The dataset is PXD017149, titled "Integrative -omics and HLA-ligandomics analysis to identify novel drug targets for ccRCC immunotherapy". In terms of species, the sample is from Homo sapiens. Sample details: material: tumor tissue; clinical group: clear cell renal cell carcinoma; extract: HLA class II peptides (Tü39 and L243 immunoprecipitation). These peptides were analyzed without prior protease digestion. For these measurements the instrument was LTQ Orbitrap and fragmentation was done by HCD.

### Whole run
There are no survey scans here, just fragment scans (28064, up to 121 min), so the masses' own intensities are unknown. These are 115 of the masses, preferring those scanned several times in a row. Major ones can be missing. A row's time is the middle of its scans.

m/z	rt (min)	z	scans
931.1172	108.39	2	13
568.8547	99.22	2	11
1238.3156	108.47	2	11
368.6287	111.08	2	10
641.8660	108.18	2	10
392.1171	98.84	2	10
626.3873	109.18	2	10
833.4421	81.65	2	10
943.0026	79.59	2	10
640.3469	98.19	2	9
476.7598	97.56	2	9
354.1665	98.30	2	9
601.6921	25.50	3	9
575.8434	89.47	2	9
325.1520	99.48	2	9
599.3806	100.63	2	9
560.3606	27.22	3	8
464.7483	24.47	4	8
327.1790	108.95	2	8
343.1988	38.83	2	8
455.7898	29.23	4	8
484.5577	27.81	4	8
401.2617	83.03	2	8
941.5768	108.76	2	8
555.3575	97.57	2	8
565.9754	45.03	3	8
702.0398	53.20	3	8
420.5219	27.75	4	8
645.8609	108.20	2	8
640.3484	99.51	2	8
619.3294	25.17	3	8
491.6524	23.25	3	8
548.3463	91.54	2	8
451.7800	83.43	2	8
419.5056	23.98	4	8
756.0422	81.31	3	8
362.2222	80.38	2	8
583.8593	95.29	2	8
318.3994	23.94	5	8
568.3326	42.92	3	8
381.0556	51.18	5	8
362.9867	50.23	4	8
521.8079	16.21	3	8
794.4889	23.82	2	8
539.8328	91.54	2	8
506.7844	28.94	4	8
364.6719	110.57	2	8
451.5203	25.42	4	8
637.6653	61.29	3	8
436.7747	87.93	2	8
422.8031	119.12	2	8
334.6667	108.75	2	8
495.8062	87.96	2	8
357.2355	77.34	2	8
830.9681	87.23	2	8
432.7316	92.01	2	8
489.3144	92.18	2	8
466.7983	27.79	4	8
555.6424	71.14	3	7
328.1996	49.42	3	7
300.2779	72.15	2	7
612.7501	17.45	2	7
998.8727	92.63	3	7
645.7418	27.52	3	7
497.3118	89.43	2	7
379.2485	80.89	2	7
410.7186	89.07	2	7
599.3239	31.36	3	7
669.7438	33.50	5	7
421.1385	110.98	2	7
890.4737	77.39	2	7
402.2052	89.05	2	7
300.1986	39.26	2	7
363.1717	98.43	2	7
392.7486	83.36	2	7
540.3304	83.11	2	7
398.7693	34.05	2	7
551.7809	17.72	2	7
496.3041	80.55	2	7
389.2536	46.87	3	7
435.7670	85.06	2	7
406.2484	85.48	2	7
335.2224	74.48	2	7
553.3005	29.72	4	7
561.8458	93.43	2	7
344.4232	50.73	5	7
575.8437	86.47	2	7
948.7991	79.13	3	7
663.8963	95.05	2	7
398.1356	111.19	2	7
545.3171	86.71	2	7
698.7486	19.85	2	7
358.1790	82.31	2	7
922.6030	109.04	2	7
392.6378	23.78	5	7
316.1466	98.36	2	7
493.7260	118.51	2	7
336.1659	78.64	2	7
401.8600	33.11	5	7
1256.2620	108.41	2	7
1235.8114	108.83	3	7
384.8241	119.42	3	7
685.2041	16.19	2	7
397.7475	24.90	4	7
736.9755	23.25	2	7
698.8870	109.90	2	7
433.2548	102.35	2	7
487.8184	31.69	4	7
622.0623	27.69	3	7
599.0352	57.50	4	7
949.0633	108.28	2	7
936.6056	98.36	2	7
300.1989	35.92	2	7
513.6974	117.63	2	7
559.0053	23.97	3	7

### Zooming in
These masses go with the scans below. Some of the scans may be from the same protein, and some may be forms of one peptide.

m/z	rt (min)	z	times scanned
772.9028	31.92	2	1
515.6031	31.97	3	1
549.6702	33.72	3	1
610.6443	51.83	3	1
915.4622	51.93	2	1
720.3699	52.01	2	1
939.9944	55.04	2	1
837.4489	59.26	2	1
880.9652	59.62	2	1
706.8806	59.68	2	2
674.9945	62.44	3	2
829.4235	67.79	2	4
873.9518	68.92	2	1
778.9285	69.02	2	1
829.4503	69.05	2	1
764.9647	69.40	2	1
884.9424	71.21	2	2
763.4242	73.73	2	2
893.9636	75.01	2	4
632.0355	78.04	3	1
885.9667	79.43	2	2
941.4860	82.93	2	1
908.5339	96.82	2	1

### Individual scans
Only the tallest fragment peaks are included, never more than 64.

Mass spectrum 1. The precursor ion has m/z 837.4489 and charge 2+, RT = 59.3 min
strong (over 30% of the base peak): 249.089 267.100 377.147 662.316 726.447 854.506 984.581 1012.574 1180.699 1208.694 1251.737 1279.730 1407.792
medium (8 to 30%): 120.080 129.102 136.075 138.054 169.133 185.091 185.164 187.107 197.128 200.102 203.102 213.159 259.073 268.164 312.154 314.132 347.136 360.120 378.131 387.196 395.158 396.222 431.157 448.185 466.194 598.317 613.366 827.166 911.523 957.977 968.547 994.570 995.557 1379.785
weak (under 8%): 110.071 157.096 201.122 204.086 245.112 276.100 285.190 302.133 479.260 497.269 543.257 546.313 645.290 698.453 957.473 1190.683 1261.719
Best match: ETRILLQGTPVAQM[+15.9949]T (99%)
Protein: Complement C3 (C3, P01024)
Peak identities: 1012.574 (b9), 1180.699 (a11), 267.100 (y2), 1279.730 (b12), 1208.694 (b11), 662.316 (y6), 1407.792 (b13), 984.581 (a9), 249.089 (y2-H2O), 854.506 (b7), 1251.737 (a12), 377.147 (y3-H2O), 726.447 (b6), 1379.785 (a13), 613.366 (b5), 994.570 (b9-H2O), 395.158 (y3), 396.222 (internal PVAQ), 169.133 (internal PV-CO), 598.317 (y6-CH4SO), 911.523 (b8), 197.128 (internal PV), 347.136 (internal AQM[+15.9949]), 466.194 (y4), 200.102 (internal AQ), 203.102 (a2), 387.196 (b3), 448.185 (y4-H2O), 268.164 (internal PVA), 378.131 (y3-NH3), 645.290 (y6-NH3), 1261.719 (b12-H2O), 1190.683 (b11-H2O), 698.453 (a6), 276.100 (internal QM[+15.9949]), 543.257 (internal PVAQM[+15.9949]), 546.313 (b10-H2O^2+)

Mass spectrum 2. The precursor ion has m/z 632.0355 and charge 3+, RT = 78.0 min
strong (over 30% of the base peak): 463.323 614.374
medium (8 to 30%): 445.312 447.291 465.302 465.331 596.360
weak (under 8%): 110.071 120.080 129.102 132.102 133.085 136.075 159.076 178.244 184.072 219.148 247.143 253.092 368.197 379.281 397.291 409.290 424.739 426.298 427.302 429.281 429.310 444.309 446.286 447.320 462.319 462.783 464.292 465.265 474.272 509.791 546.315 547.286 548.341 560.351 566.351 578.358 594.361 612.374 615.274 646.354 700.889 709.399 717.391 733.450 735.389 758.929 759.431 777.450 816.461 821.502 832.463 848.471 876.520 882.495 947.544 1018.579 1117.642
Best match: DHGARVVLVAVDKGVFVL (99%)
Protein: Complement C3 (C3, P01024)
Peak identities: 465.265 (b9-H2O^2+), 424.739 (b8^2+), 120.080 (immonium F), 848.471 (b8), 947.544 (b9), 368.197 (b7^2+), 474.272 (b9^2+), 253.092 (b2), 759.431 (y7-H2O), 509.791 (b10^2+), 132.102 (y1), 709.399 (b14^2+), 1018.579 (b10), 735.389 (b7), 821.502 (y16^2+), 758.929 (b15^2+), 1117.642 (b11), 832.463 (b16^2+), 110.071 (immonium H), 777.450 (y7), 700.889 (b14-NH3^2+), 876.520 (y8)

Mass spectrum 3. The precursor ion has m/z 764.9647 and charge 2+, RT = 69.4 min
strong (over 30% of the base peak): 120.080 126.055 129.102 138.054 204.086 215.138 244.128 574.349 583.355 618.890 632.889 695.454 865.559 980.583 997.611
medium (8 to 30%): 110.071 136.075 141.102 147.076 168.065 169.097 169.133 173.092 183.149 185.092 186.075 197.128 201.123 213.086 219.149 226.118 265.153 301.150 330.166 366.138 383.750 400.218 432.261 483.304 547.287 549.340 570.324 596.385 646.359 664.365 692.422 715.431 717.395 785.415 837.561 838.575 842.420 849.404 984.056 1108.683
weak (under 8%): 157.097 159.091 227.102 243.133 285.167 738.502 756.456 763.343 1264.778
Best match: GARVVLVAVDKGVFV (99%)
Protein: Complement C3 (C3, P01024)
Peak identities: 865.559 (b9), 583.355 (b12^2+), 980.583 (b10), 129.102 (internal GV-CO), 574.349 (b12-H2O^2+), 695.454 (b7), 632.889 (b13^2+), 120.080 (immonium F), 244.128 (internal DK), 1108.683 (b11), 692.422 (y13-NH3^2+), 596.385 (b6), 265.153 (y2), 837.561 (a9), 483.304 (b5), 664.365 (y6), 301.150 (internal DKG), 400.218 (internal VDKG), 549.340 (y5), 432.261 (internal KGVF), 383.750 (b8^2+), 646.359 (y6-H2O), 285.167 (b3), 157.097 (internal GV), 1264.778 (b13), 756.456 (parent-NH3^2+)

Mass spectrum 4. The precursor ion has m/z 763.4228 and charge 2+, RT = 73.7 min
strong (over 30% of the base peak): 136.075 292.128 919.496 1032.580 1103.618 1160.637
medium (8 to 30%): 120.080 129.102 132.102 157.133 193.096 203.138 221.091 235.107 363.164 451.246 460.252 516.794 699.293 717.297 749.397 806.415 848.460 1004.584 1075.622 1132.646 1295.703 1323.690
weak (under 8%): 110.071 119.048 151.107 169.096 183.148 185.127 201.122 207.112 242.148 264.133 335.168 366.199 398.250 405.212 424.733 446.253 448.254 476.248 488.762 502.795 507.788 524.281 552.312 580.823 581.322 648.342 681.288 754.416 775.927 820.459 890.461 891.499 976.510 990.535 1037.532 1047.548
Best match: LQRSYTVAIAGYAL (99%)
Protein: Complement C3 (C3, P01024)
Peak identities: 1160.637 (b11), 136.075 (immonium Y), 919.496 (b8), 1032.580 (b9), 292.128 (internal AGY), 1103.618 (b10), 203.138 (y2), 1004.584 (a9), 848.460 (b7), 460.252 (b8^2+), 516.794 (b9^2+), 1295.703 (a12), 221.091 (internal GY), 1075.622 (a10), 451.246 (b8-H2O^2+), 235.107 (internal YA), 1323.690 (b12), 193.096 (internal GY-CO), 363.164 (internal AGYA), 749.397 (b6), 1132.646 (a11), 132.102 (y1), 242.148 (b2), 185.127 (y2-H2O), 891.499 (a8), 207.112 (internal YA-CO), 820.459 (a7), 424.733 (b7^2+), 507.788 (b9-H2O^2+), 648.342 (b5), 398.250 (b3), 366.199 (y3), 201.122 (internal TV), 581.322 (b11^2+ 13C), 580.823 (b11^2+), 552.312 (b10^2+), 405.212 (y4-H2O), 754.416 (parent-H2O^2+)

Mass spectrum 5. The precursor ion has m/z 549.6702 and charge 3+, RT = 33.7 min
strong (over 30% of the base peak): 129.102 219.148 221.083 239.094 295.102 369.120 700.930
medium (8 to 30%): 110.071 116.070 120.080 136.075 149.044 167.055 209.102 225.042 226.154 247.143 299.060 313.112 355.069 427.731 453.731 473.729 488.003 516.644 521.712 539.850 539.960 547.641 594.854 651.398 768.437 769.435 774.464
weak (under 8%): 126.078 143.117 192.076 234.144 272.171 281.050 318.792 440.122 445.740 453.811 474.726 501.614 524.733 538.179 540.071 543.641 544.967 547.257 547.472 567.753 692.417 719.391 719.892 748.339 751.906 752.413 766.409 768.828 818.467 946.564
Best match: VFVLNKKNKLTQSK (99%)
Protein: Complement C3 (C3, P01024)
Peak identities: 700.930 (y12^2+), 129.102 (y1-H2O), 219.148 (a2), 651.398 (y11^2+), 774.464 (y13^2+), 120.080 (immonium F), 247.143 (b2), 516.644 (y13^3+), 594.854 (y10^2+), 818.467 (y7), 692.417 (y12-NH3^2+), 946.564 (y8), 234.144 (y2)

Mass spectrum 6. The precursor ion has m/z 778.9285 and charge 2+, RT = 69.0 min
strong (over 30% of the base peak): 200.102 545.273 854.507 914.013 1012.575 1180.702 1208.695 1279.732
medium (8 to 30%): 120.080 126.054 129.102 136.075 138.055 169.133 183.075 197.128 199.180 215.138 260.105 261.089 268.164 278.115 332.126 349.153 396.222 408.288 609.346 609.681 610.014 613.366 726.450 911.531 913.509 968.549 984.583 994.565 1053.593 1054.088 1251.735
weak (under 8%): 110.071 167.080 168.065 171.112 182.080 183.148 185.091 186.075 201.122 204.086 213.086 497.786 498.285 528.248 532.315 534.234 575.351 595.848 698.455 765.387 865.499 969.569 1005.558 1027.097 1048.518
Compared with scan 1, this peptide measures about 117.04 Da lighter. Recurring here: scan 1's b5, b6, b7, b8, b9, b11 and b12. Shifted by that mass: scan 1's y3 to 278.115 (y2 here), y4 to 349.153 (y3 here), y6 to 545.273 (y5 here).
Best match: ETRILLQGTPVAQM (99%)
Protein: Complement C3 (C3, P01024)
Peak identities: 1012.575 (b9), 545.273 (y5), 1279.732 (b12), 1208.695 (b11), 1180.702 (a11), 854.507 (b7), 200.102 (internal AQ), 260.105 (y2-H2O), 994.565 (b9-H2O), 169.133 (internal PV-CO), 261.089 (y2-NH3), 396.222 (internal PVAQ), 1251.735 (a12), 726.450 (b6), 984.583 (a9), 197.128 (internal PV), 278.115 (y2), 268.164 (internal PVA), 911.531 (b8), 332.126 (y3-NH3), 349.153 (y3), 613.366 (b5), 498.285 (b9-H2O^2+ 13C), 497.786 (b9-H2O^2+), 595.848 (b11-H2O^2+), 528.248 (y5-NH3), 698.455 (a6), 171.112 (internal VA), 213.086 (b2-H2O)

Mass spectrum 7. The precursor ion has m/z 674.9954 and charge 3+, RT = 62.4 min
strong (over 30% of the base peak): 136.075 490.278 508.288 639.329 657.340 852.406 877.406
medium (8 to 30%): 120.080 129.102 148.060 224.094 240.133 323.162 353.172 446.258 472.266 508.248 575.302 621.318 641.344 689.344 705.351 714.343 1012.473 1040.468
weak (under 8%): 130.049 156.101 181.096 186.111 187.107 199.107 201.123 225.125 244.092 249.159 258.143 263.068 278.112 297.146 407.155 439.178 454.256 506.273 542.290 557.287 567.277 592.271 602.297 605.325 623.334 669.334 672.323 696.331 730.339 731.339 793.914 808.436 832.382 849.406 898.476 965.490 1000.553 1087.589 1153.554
Best match: EPTEKFYYIYNEKGLE (90%)
Protein: Complement C3 (C3, P01024)
Peak identities: 136.075 (immonium Y), 852.406 (y7), 877.406 (b7-H2O), 689.344 (y6), 1040.468 (b8-H2O), 714.343 (b6-H2O), 446.258 (y4), 120.080 (immonium F), 148.060 (y1), 575.302 (y5), 965.490 (y8), 1153.554 (b9-H2O), 567.277 (b5-H2O), 602.297 (internal KFYY), 407.155 (internal YNE), 439.178 (b4-H2O), 130.049 (y1-H2O), 199.107 (a2), 557.287 (y5-H2O), 672.323 (y6-NH3)

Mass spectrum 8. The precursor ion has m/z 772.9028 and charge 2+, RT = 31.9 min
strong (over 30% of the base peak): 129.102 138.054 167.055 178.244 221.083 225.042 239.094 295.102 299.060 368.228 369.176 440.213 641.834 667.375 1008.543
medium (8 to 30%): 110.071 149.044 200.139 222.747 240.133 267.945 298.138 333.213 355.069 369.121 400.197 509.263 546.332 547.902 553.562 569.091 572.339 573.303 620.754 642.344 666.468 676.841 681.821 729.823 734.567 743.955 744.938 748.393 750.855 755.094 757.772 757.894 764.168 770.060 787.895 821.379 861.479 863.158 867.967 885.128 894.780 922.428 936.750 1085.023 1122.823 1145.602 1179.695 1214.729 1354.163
Best match: VYHHFISDGVRKS (99%)
Protein: Complement C3 (C3, P01024)
Peak identities: 1008.543 (y9), 641.834 (y11^2+), 400.197 (b3), 861.479 (y8), 110.071 (immonium H), 546.332 (y5), 1145.602 (y10), 748.393 (y7), 573.303 (y10^2+)

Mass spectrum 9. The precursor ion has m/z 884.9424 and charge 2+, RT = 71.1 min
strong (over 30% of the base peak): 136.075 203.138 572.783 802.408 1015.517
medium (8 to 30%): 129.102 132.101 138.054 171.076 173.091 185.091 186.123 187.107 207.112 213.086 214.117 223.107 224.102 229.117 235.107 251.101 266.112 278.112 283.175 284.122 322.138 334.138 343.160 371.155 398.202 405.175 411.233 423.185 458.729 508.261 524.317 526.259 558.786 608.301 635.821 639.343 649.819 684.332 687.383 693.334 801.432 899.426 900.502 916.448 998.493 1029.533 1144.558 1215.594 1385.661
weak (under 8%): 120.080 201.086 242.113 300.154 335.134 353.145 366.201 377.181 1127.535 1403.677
Best match: DPGKQLYNVEATSYAL (99%)
Protein: Complement C3 (C3, P01024)
Peak identities: 136.075 (immonium Y), 572.783 (b10^2+), 203.138 (y2), 1015.517 (b9), 802.408 (b7), 639.343 (b6), 508.261 (b9^2+), 916.448 (b8), 608.301 (b11^2+), 235.107 (internal YA), 251.101 (internal SY), 223.107 (internal SY-CO), 207.112 (internal YA-CO), 186.123 (internal GK), 1144.558 (b10), 283.175 (internal PGK), 524.317 (internal PGKQL), 1385.661 (b13-H2O), 322.138 (internal SYA), 649.819 (b12-H2O^2+), 693.334 (b13-H2O^2+), 1215.594 (b11), 132.101 (y1), 278.112 (internal YN), 185.091 (a2), 411.233 (internal PGKQ), 526.259 (b5), 687.383 (internal PGKQLY), 398.202 (b4), 458.729 (b8^2+), 998.493 (b9-NH3), 343.160 (internal NVE), 899.426 (b8-NH3), 229.117 (internal VE), 214.117 (internal NV), 423.185 (internal ATSY), 173.091 (internal AT), 213.086 (b2), 377.181 (internal YNV), 242.113 (a3), 366.201 (y3), 300.154 (internal VEA), 1127.535 (b10-NH3), 1403.677 (b13), 201.086 (internal EA)

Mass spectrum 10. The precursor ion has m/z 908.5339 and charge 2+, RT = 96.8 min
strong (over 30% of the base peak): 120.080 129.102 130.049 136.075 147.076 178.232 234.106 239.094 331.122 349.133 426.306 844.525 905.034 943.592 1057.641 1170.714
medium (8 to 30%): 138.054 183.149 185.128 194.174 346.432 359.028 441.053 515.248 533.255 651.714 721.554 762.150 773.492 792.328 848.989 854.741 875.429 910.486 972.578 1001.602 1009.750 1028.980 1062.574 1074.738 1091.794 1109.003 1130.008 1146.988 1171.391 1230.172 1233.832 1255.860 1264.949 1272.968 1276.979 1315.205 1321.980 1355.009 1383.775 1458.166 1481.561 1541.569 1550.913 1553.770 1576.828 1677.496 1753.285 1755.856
Best match: VVKVFSLAVNLIAIDSQ (99%)
Protein: Complement C3 (C3, P01024)
Peak identities: 234.106 (y2), 147.076 (y1), 120.080 (immonium F), 331.122 (y3-H2O), 1057.641 (b10), 943.592 (b9), 426.306 (b4), 130.049 (y1-NH3), 1170.714 (b11), 349.133 (y3), 844.525 (b8), 773.492 (b7), 533.255 (y5), 515.248 (y5-H2O)

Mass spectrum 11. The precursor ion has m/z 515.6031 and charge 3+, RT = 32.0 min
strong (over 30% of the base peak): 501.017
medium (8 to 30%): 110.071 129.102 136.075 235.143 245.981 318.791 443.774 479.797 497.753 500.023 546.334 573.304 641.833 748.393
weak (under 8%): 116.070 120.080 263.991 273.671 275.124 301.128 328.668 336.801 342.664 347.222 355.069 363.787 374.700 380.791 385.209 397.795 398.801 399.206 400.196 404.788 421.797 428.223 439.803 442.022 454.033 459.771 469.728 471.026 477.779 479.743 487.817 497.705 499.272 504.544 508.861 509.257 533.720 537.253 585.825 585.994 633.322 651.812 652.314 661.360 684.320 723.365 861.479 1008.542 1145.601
Same neutral mass as scan 8, in a different charge state and at about the same time. Shared peaks include that scan's b3, y5, y7, y8, y9, y10, y10^2+ and y11^2+.
Best match: VYHHFISDGVRKS (99%)
Protein: Complement C3 (C3, P01024)
Peak identities: 748.393 (y7), 136.075 (immonium Y), 573.304 (y10^2+), 641.833 (y11^2+), 110.071 (immonium H), 546.334 (y5), 235.143 (a2), 1008.542 (y9), 684.320 (b5), 428.223 (y11^3+), 661.360 (y6), 120.080 (immonium F), 861.479 (y8), 723.365 (y12^2+), 273.671 (y5^2+), 537.253 (b4), 400.196 (b3), 1145.601 (y10), 399.206 (b6^2+), 342.664 (b5^2+), 509.257 (a4), 374.700 (y7^2+), 633.322 (y11-NH3^2+)

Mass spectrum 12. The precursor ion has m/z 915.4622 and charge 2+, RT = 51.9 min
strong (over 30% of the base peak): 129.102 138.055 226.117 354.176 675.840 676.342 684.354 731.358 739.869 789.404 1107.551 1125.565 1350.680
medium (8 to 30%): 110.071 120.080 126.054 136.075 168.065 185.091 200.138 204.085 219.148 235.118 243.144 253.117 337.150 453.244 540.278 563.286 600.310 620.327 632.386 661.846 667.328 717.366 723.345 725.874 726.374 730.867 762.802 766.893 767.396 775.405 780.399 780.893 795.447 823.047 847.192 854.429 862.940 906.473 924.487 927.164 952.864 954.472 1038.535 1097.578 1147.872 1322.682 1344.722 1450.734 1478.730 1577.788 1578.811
Best match: KIRAYYENSPQQVFS (99%)
Protein: Complement C3 (C3, P01024)
Peak identities: 739.869 (b12^2+), 1125.565 (b9), 354.176 (internal PQQ), 1107.551 (b9-H2O), 789.404 (b13^2+), 676.342 (b11^2+ 13C), 226.117 (internal PQ), 731.358 (b12-NH3^2+), 675.840 (b11^2+), 1350.680 (b11), 1038.535 (b8), 136.075 (immonium Y), 780.893 (b13-NH3^2+), 120.080 (immonium F), 924.487 (b7), 632.386 (b5), 253.117 (y2), 1478.730 (b12), 453.244 (internal PQQV), 780.399 (b13-H2O^2+), 563.286 (b9^2+), 795.447 (b6), 667.328 (b11-NH3^2+), 1322.682 (a11), 1450.734 (a12), 862.940 (b14^2+), 730.867 (b12-H2O^2+), 854.429 (b14-NH3^2+), 185.091 (internal SP), 600.310 (internal PQQVF), 1577.788 (b13)

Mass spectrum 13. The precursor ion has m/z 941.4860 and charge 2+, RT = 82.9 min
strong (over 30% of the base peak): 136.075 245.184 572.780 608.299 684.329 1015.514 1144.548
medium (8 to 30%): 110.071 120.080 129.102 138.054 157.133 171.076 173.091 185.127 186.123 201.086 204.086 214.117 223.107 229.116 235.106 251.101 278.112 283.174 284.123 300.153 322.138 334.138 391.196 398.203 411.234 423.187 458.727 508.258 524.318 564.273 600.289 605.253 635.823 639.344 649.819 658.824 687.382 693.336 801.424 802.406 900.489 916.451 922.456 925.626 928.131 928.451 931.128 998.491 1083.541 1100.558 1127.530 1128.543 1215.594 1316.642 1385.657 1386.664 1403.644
Relative to scan 9, this peptide measures about 113.09 Da heavier. Recurring here: that scan's b8, b8^2+, b9, b9^2+, b10, b10^2+, b11 and b11^2+. Moved by the same mass: scan 9's y1 to 245.184 (y2 here).
Best match: DPGKQLYNVEATSYALL (99%)
Protein: Complement C3 (C3, P01024)
Peak identities: 136.075 (immonium Y), 245.184 (y2), 572.780 (b10^2+), 608.299 (b11^2+), 1015.514 (b9), 1144.548 (b10), 185.127 (internal AL), 916.451 (b8), 639.344 (b6), 322.138 (internal SYA), 802.406 (b7), 157.133 (internal AL-CO), 524.318 (internal PGKQL), 411.234 (internal PGKQ), 693.336 (b13-H2O^2+), 1215.594 (b11), 251.101 (internal SY), 1386.664 (b13-H2O 13C), 235.106 (internal YA), 186.123 (internal GK), 998.491 (b9-NH3), 1385.657 (b13-H2O), 223.107 (internal SY-CO), 214.117 (internal NV), 278.112 (internal YN), 1316.642 (b12), 687.382 (internal PGKQLY), 649.819 (b12-H2O^2+), 283.174 (internal PGK), 658.824 (b12^2+), 508.258 (b9^2+), 423.187 (internal ATSY), 173.091 (internal AT), 300.153 (internal VEA), 564.273 (b10-NH3^2+), 229.116 (internal VE), 1127.530 (b10-NH3), 391.196 (internal LYN), 201.086 (internal EA), 458.727 (b8^2+), 398.203 (b4)

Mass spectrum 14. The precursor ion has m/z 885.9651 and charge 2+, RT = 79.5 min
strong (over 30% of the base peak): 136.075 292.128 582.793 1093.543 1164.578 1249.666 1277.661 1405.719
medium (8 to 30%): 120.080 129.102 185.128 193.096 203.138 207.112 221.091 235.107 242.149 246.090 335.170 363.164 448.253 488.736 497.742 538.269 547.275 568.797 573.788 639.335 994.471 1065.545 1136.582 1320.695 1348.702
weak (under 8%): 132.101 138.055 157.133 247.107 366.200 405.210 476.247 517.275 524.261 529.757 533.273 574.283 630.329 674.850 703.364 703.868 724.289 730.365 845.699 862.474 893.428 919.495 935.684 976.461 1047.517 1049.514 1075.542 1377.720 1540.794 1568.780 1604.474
Relative to scan 4, the neutral mass is about 245.08 Da heavier. Recurring here: scan 4's y1, y2 and y3. Moved by the same mass, divided by the ion's charge: scan 4's b5 to 893.428 (b7 here), b6 to 994.471 (b8 here), b7 to 1093.543 (b9 here), b7^2+ to 547.275 (b9^2+ here), b8 to 1164.578 (b10 here).
Best match: MNLQRSYTVAIAGYAL (99%)
Protein: Complement C3 (C3, P01024)
Peak identities: 1164.578 (b10), 136.075 (immonium Y), 1405.719 (b13), 1249.666 (a11), 582.793 (b10^2+), 1093.543 (b9), 292.128 (internal AGY), 1277.661 (b11), 1348.702 (b12), 203.138 (y2), 538.269 (b9-H2O^2+), 547.275 (b9^2+), 994.471 (b8), 221.091 (internal GY), 193.096 (internal GY-CO), 363.164 (internal AGYA), 235.107 (internal YA), 1136.582 (a10), 1065.545 (a9), 573.788 (b10-H2O^2+), 639.335 (b11^2+), 488.736 (b8-H2O^2+), 185.128 (y2-H2O), 207.112 (internal YA-CO), 242.149 (internal LQ), 246.090 (b2), 497.742 (b8^2+), 132.101 (y1), 630.329 (b11-H2O^2+), 893.428 (b7), 405.210 (y4-H2O), 1540.794 (a14), 976.461 (b8-H2O), 703.868 (b13^2+ 13C), 1568.780 (b14), 1377.720 (a13), 730.365 (b6), 703.364 (b13^2+), 674.850 (b12^2+), 574.283 (b10-NH3^2+), 366.200 (y3)

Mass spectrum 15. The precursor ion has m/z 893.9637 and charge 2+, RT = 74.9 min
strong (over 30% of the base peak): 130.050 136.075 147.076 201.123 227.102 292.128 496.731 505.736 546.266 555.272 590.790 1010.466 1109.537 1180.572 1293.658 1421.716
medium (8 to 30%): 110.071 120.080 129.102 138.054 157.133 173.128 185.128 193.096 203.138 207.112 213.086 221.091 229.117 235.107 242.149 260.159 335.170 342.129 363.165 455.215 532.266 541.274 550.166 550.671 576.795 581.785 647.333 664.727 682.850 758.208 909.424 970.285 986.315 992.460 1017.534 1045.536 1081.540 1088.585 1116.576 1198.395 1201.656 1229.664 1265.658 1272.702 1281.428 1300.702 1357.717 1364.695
Relative to scan 14, this peptide measures about 16.00 Da heavier. Recurring here: scan 14's y2. Moved by the same mass, divided by the ion's charge: scan 14's b7 to 909.424, b8 to 1010.466, b8^2+ to 505.736, b9 to 1109.537, b9^2+ to 555.272.
Best match: M[+15.9949]NLQRSYTVAIAGYAL (99%)
Protein: Complement C3 (C3, P01024)
Peak identities: 136.075 (immonium Y), 1180.572 (b10), 590.790 (b10^2+), 546.266 (b9-H2O^2+), 292.128 (internal AGY), 555.272 (b9^2+), 496.731 (b8-H2O^2+), 1293.658 (b11), 201.123 (internal TV), 1421.716 (b13), 1010.466 (b8), 505.736 (b8^2+), 1109.537 (b9), 235.107 (internal YA), 581.785 (b10-H2O^2+), 221.091 (internal GY), 1229.664 (b11-CH4SO), 193.096 (internal GY-CO), 1116.576 (b10-CH4SO), 203.138 (y2), 1364.695 (b12), 363.165 (internal AGYA), 909.424 (b7), 173.128 (internal TV-CO), 1265.658 (a11), 647.333 (b11^2+), 1357.717 (b13-CH4SO), 185.128 (y2-H2O), 242.149 (internal LQ), 992.460 (b8-H2O), 1081.540 (a9), 207.112 (internal YA-CO), 1300.702 (b12-CH4SO), 682.850 (b12^2+), 1045.536 (b9-CH4SO)

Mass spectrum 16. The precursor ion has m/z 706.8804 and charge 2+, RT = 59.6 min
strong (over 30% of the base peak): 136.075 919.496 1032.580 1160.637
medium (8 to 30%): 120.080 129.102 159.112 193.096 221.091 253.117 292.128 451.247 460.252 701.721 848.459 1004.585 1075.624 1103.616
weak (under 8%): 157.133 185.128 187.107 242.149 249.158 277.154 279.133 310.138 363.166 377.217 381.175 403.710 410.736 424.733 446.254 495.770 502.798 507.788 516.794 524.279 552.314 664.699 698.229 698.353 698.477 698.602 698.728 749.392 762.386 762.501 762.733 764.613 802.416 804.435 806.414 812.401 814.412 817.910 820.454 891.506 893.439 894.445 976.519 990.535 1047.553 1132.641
Against scan 4, this peptide measures about 113.08 Da lighter. The peaks in common include scan 4's b7^2+, b8, b8^2+, b9, b9^2+, b10, b10^2+ and b11. Moved by the same mass: scan 4's y3 to 253.117 (y2 here).
Best match: LQRSYTVAIAGYA (99%)
Protein: Complement C3 (C3, P01024)
Peak identities: 136.075 (immonium Y), 1160.637 (b11), 919.496 (b8), 1032.580 (b9), 253.117 (y2), 193.096 (internal GY-CO), 1103.616 (b10), 1004.585 (a9), 460.252 (b8^2+), 848.459 (b7), 221.091 (internal GY), 1075.624 (a10), 292.128 (y3-H2O), 451.247 (b8-H2O^2+), 381.175 (y4), 185.128 (internal AI), 516.794 (b9^2+), 242.149 (b2), 749.392 (b6), 1132.641 (a11), 891.506 (a8), 310.138 (y3), 424.733 (b7^2+), 157.133 (internal AI-CO), 507.788 (b9-H2O^2+), 363.166 (y4-H2O), 552.314 (b10^2+)

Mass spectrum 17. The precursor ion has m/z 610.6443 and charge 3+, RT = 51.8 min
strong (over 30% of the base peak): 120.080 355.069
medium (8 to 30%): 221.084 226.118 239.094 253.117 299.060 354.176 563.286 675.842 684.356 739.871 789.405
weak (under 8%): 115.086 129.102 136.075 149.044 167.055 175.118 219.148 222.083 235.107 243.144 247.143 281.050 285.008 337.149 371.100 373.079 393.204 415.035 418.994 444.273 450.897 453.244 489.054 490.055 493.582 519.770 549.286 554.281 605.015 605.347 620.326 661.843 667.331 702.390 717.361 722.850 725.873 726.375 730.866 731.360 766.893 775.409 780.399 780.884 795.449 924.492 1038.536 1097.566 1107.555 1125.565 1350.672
Same neutral mass as scan 12, at another charge and at about the same time. Recurring here: that scan's b8, b9, b9^2+, b11, b11^2+, b12^2+, b13^2+ and y2.
Best match: KIRAYYENSPQQVFS (99%)
Protein: Complement C3 (C3, P01024)
Peak identities: 120.080 (immonium F), 739.871 (b12^2+), 253.117 (y2), 675.842 (b11^2+), 563.286 (b9^2+), 789.405 (b13^2+), 354.176 (internal PQQ), 226.118 (internal PQ), 1125.565 (b9), 731.360 (b12-NH3^2+), 136.075 (immonium Y), 554.281 (b9-H2O^2+), 667.331 (b11-NH3^2+), 235.107 (y2-H2O), 780.884 (b13-NH3^2+), 1107.555 (b9-H2O), 219.148 (internal VF-CO), 1038.536 (b8), 519.770 (b8^2+), 924.492 (b7), 730.866 (b12-H2O^2+), 247.143 (internal VF), 795.449 (b6), 1350.672 (b11), 1097.566 (a9), 780.399 (b13-H2O^2+), 453.244 (internal PQQV)

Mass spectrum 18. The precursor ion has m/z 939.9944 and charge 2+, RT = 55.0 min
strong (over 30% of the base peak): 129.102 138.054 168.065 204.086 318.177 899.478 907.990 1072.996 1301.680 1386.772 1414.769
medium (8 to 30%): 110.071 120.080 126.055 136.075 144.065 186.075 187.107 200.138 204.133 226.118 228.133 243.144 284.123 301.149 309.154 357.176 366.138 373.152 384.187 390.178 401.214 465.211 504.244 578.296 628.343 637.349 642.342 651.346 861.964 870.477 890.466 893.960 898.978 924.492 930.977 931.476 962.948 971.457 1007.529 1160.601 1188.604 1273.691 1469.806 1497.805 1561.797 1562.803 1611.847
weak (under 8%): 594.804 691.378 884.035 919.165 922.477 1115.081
Best match: EAKIRYYTYLIM[+15.9949]NKG (90%)
Protein: Complement C3 (C3, P01024)
Peak identities: 907.990 (parent-CH4SO^2+), 1414.769 (b11), 1301.680 (b10), 1386.772 (a11), 318.177 (y3), 465.211 (y4), 931.476 (parent-NH3^2+), 1273.691 (a10), 1188.604 (b9), 651.346 (b10^2+), 401.214 (y4-CH4SO), 136.075 (immonium Y), 1497.805 (b12-CH4SO), 930.977 (parent-H2O^2+), 390.178 (internal M[+15.9949]NK), 204.133 (y2), 1611.847 (b13-CH4SO), 301.149 (y3-NH3), 578.296 (y5), 893.960 (b14-NH3^2+), 1160.601 (a9), 1562.803 (b12 13C), 642.342 (b10-H2O^2+), 1561.797 (b12), 924.492 (b7), 187.107 (y2-NH3), 1007.529 (b8-H2O), 594.804 (b9^2+), 691.378 (y6)

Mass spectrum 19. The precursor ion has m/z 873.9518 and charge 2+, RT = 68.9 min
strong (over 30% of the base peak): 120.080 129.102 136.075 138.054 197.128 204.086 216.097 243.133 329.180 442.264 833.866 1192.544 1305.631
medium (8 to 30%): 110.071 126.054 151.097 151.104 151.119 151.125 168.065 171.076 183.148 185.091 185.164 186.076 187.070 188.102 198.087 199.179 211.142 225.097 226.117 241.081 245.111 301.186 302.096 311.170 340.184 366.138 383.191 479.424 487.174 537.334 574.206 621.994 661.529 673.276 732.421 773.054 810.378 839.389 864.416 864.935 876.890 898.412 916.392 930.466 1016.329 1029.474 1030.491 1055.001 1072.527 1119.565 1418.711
Best match: NTLIIYLDKVSHSED (99%)
Protein: Complement C3 (C3, P01024)
Peak identities: 329.180 (b3), 1192.544 (y10), 1305.631 (y11), 216.097 (b2), 442.264 (b4), 136.075 (immonium Y), 1418.711 (y12), 1029.474 (y9), 311.170 (b3-H2O), 301.186 (a3), 110.071 (immonium H), 916.392 (y8), 673.276 (y6), 574.206 (y5), 188.102 (a2), 198.087 (b2-H2O), 487.174 (y4), 864.935 (parent-H2O^2+), 537.334 (b5-H2O)

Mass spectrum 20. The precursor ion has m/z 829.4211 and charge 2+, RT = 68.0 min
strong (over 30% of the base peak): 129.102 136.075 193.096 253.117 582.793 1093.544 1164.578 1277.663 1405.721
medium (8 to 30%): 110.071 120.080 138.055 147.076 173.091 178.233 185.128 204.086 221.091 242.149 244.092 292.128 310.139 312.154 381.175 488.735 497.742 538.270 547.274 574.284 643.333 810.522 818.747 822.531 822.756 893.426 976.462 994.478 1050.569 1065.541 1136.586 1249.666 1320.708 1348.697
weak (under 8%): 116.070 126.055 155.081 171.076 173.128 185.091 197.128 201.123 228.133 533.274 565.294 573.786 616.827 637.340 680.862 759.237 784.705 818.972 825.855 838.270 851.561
Compared with scan 14, this peptide measures about 113.09 Da lighter. Recurring here: scan 14's b8^2+, b9, b9^2+, b10, b10^2+, b11, b12 and b13. Shifted by that mass: that scan's y3 to 253.117 (y2 here).
Best match: MNLQRSYTVAIAGYA (99%)
Protein: Complement C3 (C3, P01024)
Peak identities: 1164.578 (b10), 136.075 (immonium Y), 1405.721 (b13), 1277.663 (b11), 253.117 (y2), 1093.544 (b9), 582.793 (b10^2+), 193.096 (internal GY-CO), 1249.666 (a11), 1348.697 (b12), 994.478 (b8), 538.270 (b9-H2O^2+), 1136.586 (a10), 1065.541 (a9), 221.091 (internal GY), 488.735 (b8-H2O^2+), 292.128 (y3-H2O), 242.149 (internal LQ), 574.284 (b10-NH3^2+), 547.274 (b9^2+), 976.462 (b8-H2O), 893.426 (b7), 185.128 (internal AI), 1320.708 (a12), 497.742 (b8^2+), 310.139 (y3), 643.333 (b5), 381.175 (y4), 228.133 (internal NL), 201.123 (internal TV), 173.128 (internal TV-CO), 573.786 (b10-H2O^2+), 565.294 (y6)

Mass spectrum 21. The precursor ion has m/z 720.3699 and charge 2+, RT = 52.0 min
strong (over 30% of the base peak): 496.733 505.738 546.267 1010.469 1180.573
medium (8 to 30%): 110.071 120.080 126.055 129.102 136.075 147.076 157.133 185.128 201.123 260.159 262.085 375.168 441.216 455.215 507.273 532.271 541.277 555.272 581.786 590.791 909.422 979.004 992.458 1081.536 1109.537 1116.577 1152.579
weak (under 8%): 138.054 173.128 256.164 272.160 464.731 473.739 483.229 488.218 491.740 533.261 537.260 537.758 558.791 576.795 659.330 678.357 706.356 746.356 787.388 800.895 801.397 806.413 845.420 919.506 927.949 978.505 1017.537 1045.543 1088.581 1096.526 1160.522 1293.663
Relative to scan 15, this peptide measures about 347.19 Da lighter. Shared peaks include scan 15's b7, b8, b8^2+, b9, b9^2+, b10, b10^2+ and b11.
Best match: M[+15.9949]NLQRSYTVAIAG (99%)
Protein: Complement C3 (C3, P01024)
Peak identities: 1180.573 (b10), 496.733 (b8-H2O^2+), 505.738 (b8^2+), 1010.469 (b8), 546.267 (b9-H2O^2+), 992.458 (b8-H2O), 185.128 (internal AI), 590.791 (b10^2+), 1116.577 (b10-CH4SO), 1109.537 (b9), 136.075 (immonium Y), 555.272 (b9^2+), 157.133 (internal AI-CO), 909.422 (b7), 147.076 (y2), 1152.579 (a10), 581.786 (b10-H2O^2+), 262.085 (b2), 1081.536 (a9), 455.215 (b7^2+), 375.168 (b3), 260.159 (y3), 201.123 (internal TV), 173.128 (internal TV-CO), 1293.663 (b11), 1045.543 (b9-CH4SO), 746.356 (b6), 659.330 (b5), 845.420 (b7-CH4SO), 272.160 (internal TVA), 256.164 (internal AIA)

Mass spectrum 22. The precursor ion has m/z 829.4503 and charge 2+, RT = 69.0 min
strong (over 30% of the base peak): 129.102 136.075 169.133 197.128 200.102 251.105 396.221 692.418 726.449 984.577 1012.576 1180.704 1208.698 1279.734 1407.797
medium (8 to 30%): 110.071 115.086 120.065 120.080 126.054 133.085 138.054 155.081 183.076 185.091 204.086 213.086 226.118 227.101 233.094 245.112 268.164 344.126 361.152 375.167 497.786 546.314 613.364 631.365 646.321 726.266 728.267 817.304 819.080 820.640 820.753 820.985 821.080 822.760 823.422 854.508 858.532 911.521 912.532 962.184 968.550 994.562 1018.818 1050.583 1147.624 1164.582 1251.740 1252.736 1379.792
Compared with scan 1, this peptide measures about 16.00 Da lighter. Shared peaks include scan 1's b5, b6, b7, b8, b9, b11, b12 and b13. Moved by the same mass: that scan's y2 to 251.105, y6 to 646.321.
Best match: ETRILLQGTPVAQMT (99%)
Protein: Complement C3 (C3, P01024)
Peak identities: 1012.576 (b9), 1279.734 (b12), 1208.698 (b11), 251.105 (y2), 984.577 (a9), 1407.797 (b13), 1180.704 (a11), 396.221 (internal PVAQ), 726.449 (b6), 646.321 (y6), 854.508 (b7), 994.562 (b9-H2O), 268.164 (internal PVA), 361.152 (y3-H2O), 1379.792 (a13), 546.314 (b10-H2O^2+), 613.364 (b5), 497.786 (b9-H2O^2+), 1251.740 (a12), 213.086 (b2-H2O), 912.532 (b8 13C), 911.521 (b8), 631.365 (b12-H2O^2+), 233.094 (y2-H2O), 120.065 (y1)

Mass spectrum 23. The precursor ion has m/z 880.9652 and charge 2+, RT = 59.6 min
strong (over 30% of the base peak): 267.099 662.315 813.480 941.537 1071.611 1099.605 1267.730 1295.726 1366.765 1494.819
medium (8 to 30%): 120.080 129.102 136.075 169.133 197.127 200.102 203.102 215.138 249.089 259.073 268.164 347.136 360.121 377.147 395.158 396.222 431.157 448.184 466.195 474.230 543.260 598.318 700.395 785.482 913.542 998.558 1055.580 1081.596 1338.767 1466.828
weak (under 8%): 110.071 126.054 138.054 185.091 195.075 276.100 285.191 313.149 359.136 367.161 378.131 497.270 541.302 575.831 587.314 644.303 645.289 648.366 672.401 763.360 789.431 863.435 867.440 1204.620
Compared with scan 1, this peptide measures about 87.03 Da heavier. Shared peaks include scan 1's y2, y3, y4 and y6. Shifted by that mass: scan 1's b3 to 474.230 (b4 here), b5 to 700.395 (b6 here), b6 to 813.480 (b7 here), b7 to 941.537 (b8 here), b8 to 998.558 (b9 here).
Best match: SETRILLQGTPVAQM[+15.9949]T (99%)
Protein: Complement C3 (C3, P01024)
Peak identities: 1099.605 (b10), 1295.726 (b12), 662.315 (y6), 267.099 (y2), 1267.730 (a12), 1366.765 (b13), 941.537 (b8), 813.480 (b7), 1071.611 (a10), 1494.819 (b14), 249.089 (y2-H2O), 700.395 (b6), 1338.767 (a13), 377.147 (y3-H2O), 396.222 (internal PVAQ), 466.195 (y4), 1081.596 (b10-H2O), 1466.828 (a14), 395.158 (y3), 169.133 (internal PV-CO), 598.318 (y6-CH4SO), 347.136 (internal AQM[+15.9949]), 998.558 (b9), 268.164 (internal PVA), 197.127 (internal PV), 448.184 (y4-H2O), 200.102 (internal AQ), 203.102 (y2-CH4SO), 785.482 (a7), 474.230 (b4), 543.260 (internal PVAQM[+15.9949]), 913.542 (a8), 276.100 (internal QM[+15.9949]), 672.401 (a6), 587.314 (b5), 378.131 (y3-NH3), 645.289 (y6-NH3), 648.366 (b12^2+), 644.303 (y6-H2O), 763.360 (y7), 541.302 (b10-H2O^2+)

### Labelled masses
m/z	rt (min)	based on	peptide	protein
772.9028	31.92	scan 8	VYHHFISDGVRKS	C3
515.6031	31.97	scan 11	VYHHFISDGVRKS	C3
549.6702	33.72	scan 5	VFVLNKKNKLTQSK	C3
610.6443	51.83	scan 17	KIRAYYENSPQQVFS	C3
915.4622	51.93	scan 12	KIRAYYENSPQQVFS	C3
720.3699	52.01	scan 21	M[+15.9949]NLQRSYTVAIAG	C3
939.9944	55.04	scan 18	EAKIRYYTYLIM[+15.9949]NKG	C3
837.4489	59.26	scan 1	ETRILLQGTPVAQM[+15.9949]T	C3
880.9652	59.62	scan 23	SETRILLQGTPVAQM[+15.9949]T	C3
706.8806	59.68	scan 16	LQRSYTVAIAGYA	C3
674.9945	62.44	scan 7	EPTEKFYYIYNEKGLE	C3
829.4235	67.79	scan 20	MNLQRSYTVAIAGYA	C3
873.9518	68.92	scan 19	NTLIIYLDKVSHSED	C3
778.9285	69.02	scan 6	ETRILLQGTPVAQM	C3
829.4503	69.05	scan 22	ETRILLQGTPVAQMT	C3
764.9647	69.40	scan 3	GARVVLVAVDKGVFV	C3
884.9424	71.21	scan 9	DPGKQLYNVEATSYAL	C3
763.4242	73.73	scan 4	LQRSYTVAIAGYAL	C3
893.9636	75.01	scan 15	M[+15.9949]NLQRSYTVAIAGYAL	C3
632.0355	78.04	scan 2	DHGARVVLVAVDKGVFVL	C3
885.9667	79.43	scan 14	MNLQRSYTVAIAGYAL	C3
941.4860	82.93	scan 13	DPGKQLYNVEATSYALL	C3
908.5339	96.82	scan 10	VVKVFSLAVNLIAIDSQ	C3

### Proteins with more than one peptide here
- Scans 1, 2, 3, 4, 5, 6, 7, 8, 9, 10, 11, 12, 13, 14, 15, 16, 17, 18, 19, 20, 21, 22 and 23: 19 peptides of Complement C3 (C3, P01024). These scans cover residues 205-219, 237-252, 484-498, 588-615, 916-928, 976-991, 1082-1098, 1181-1196, 1222-1238 and 1442-1456 of its 1663 residues.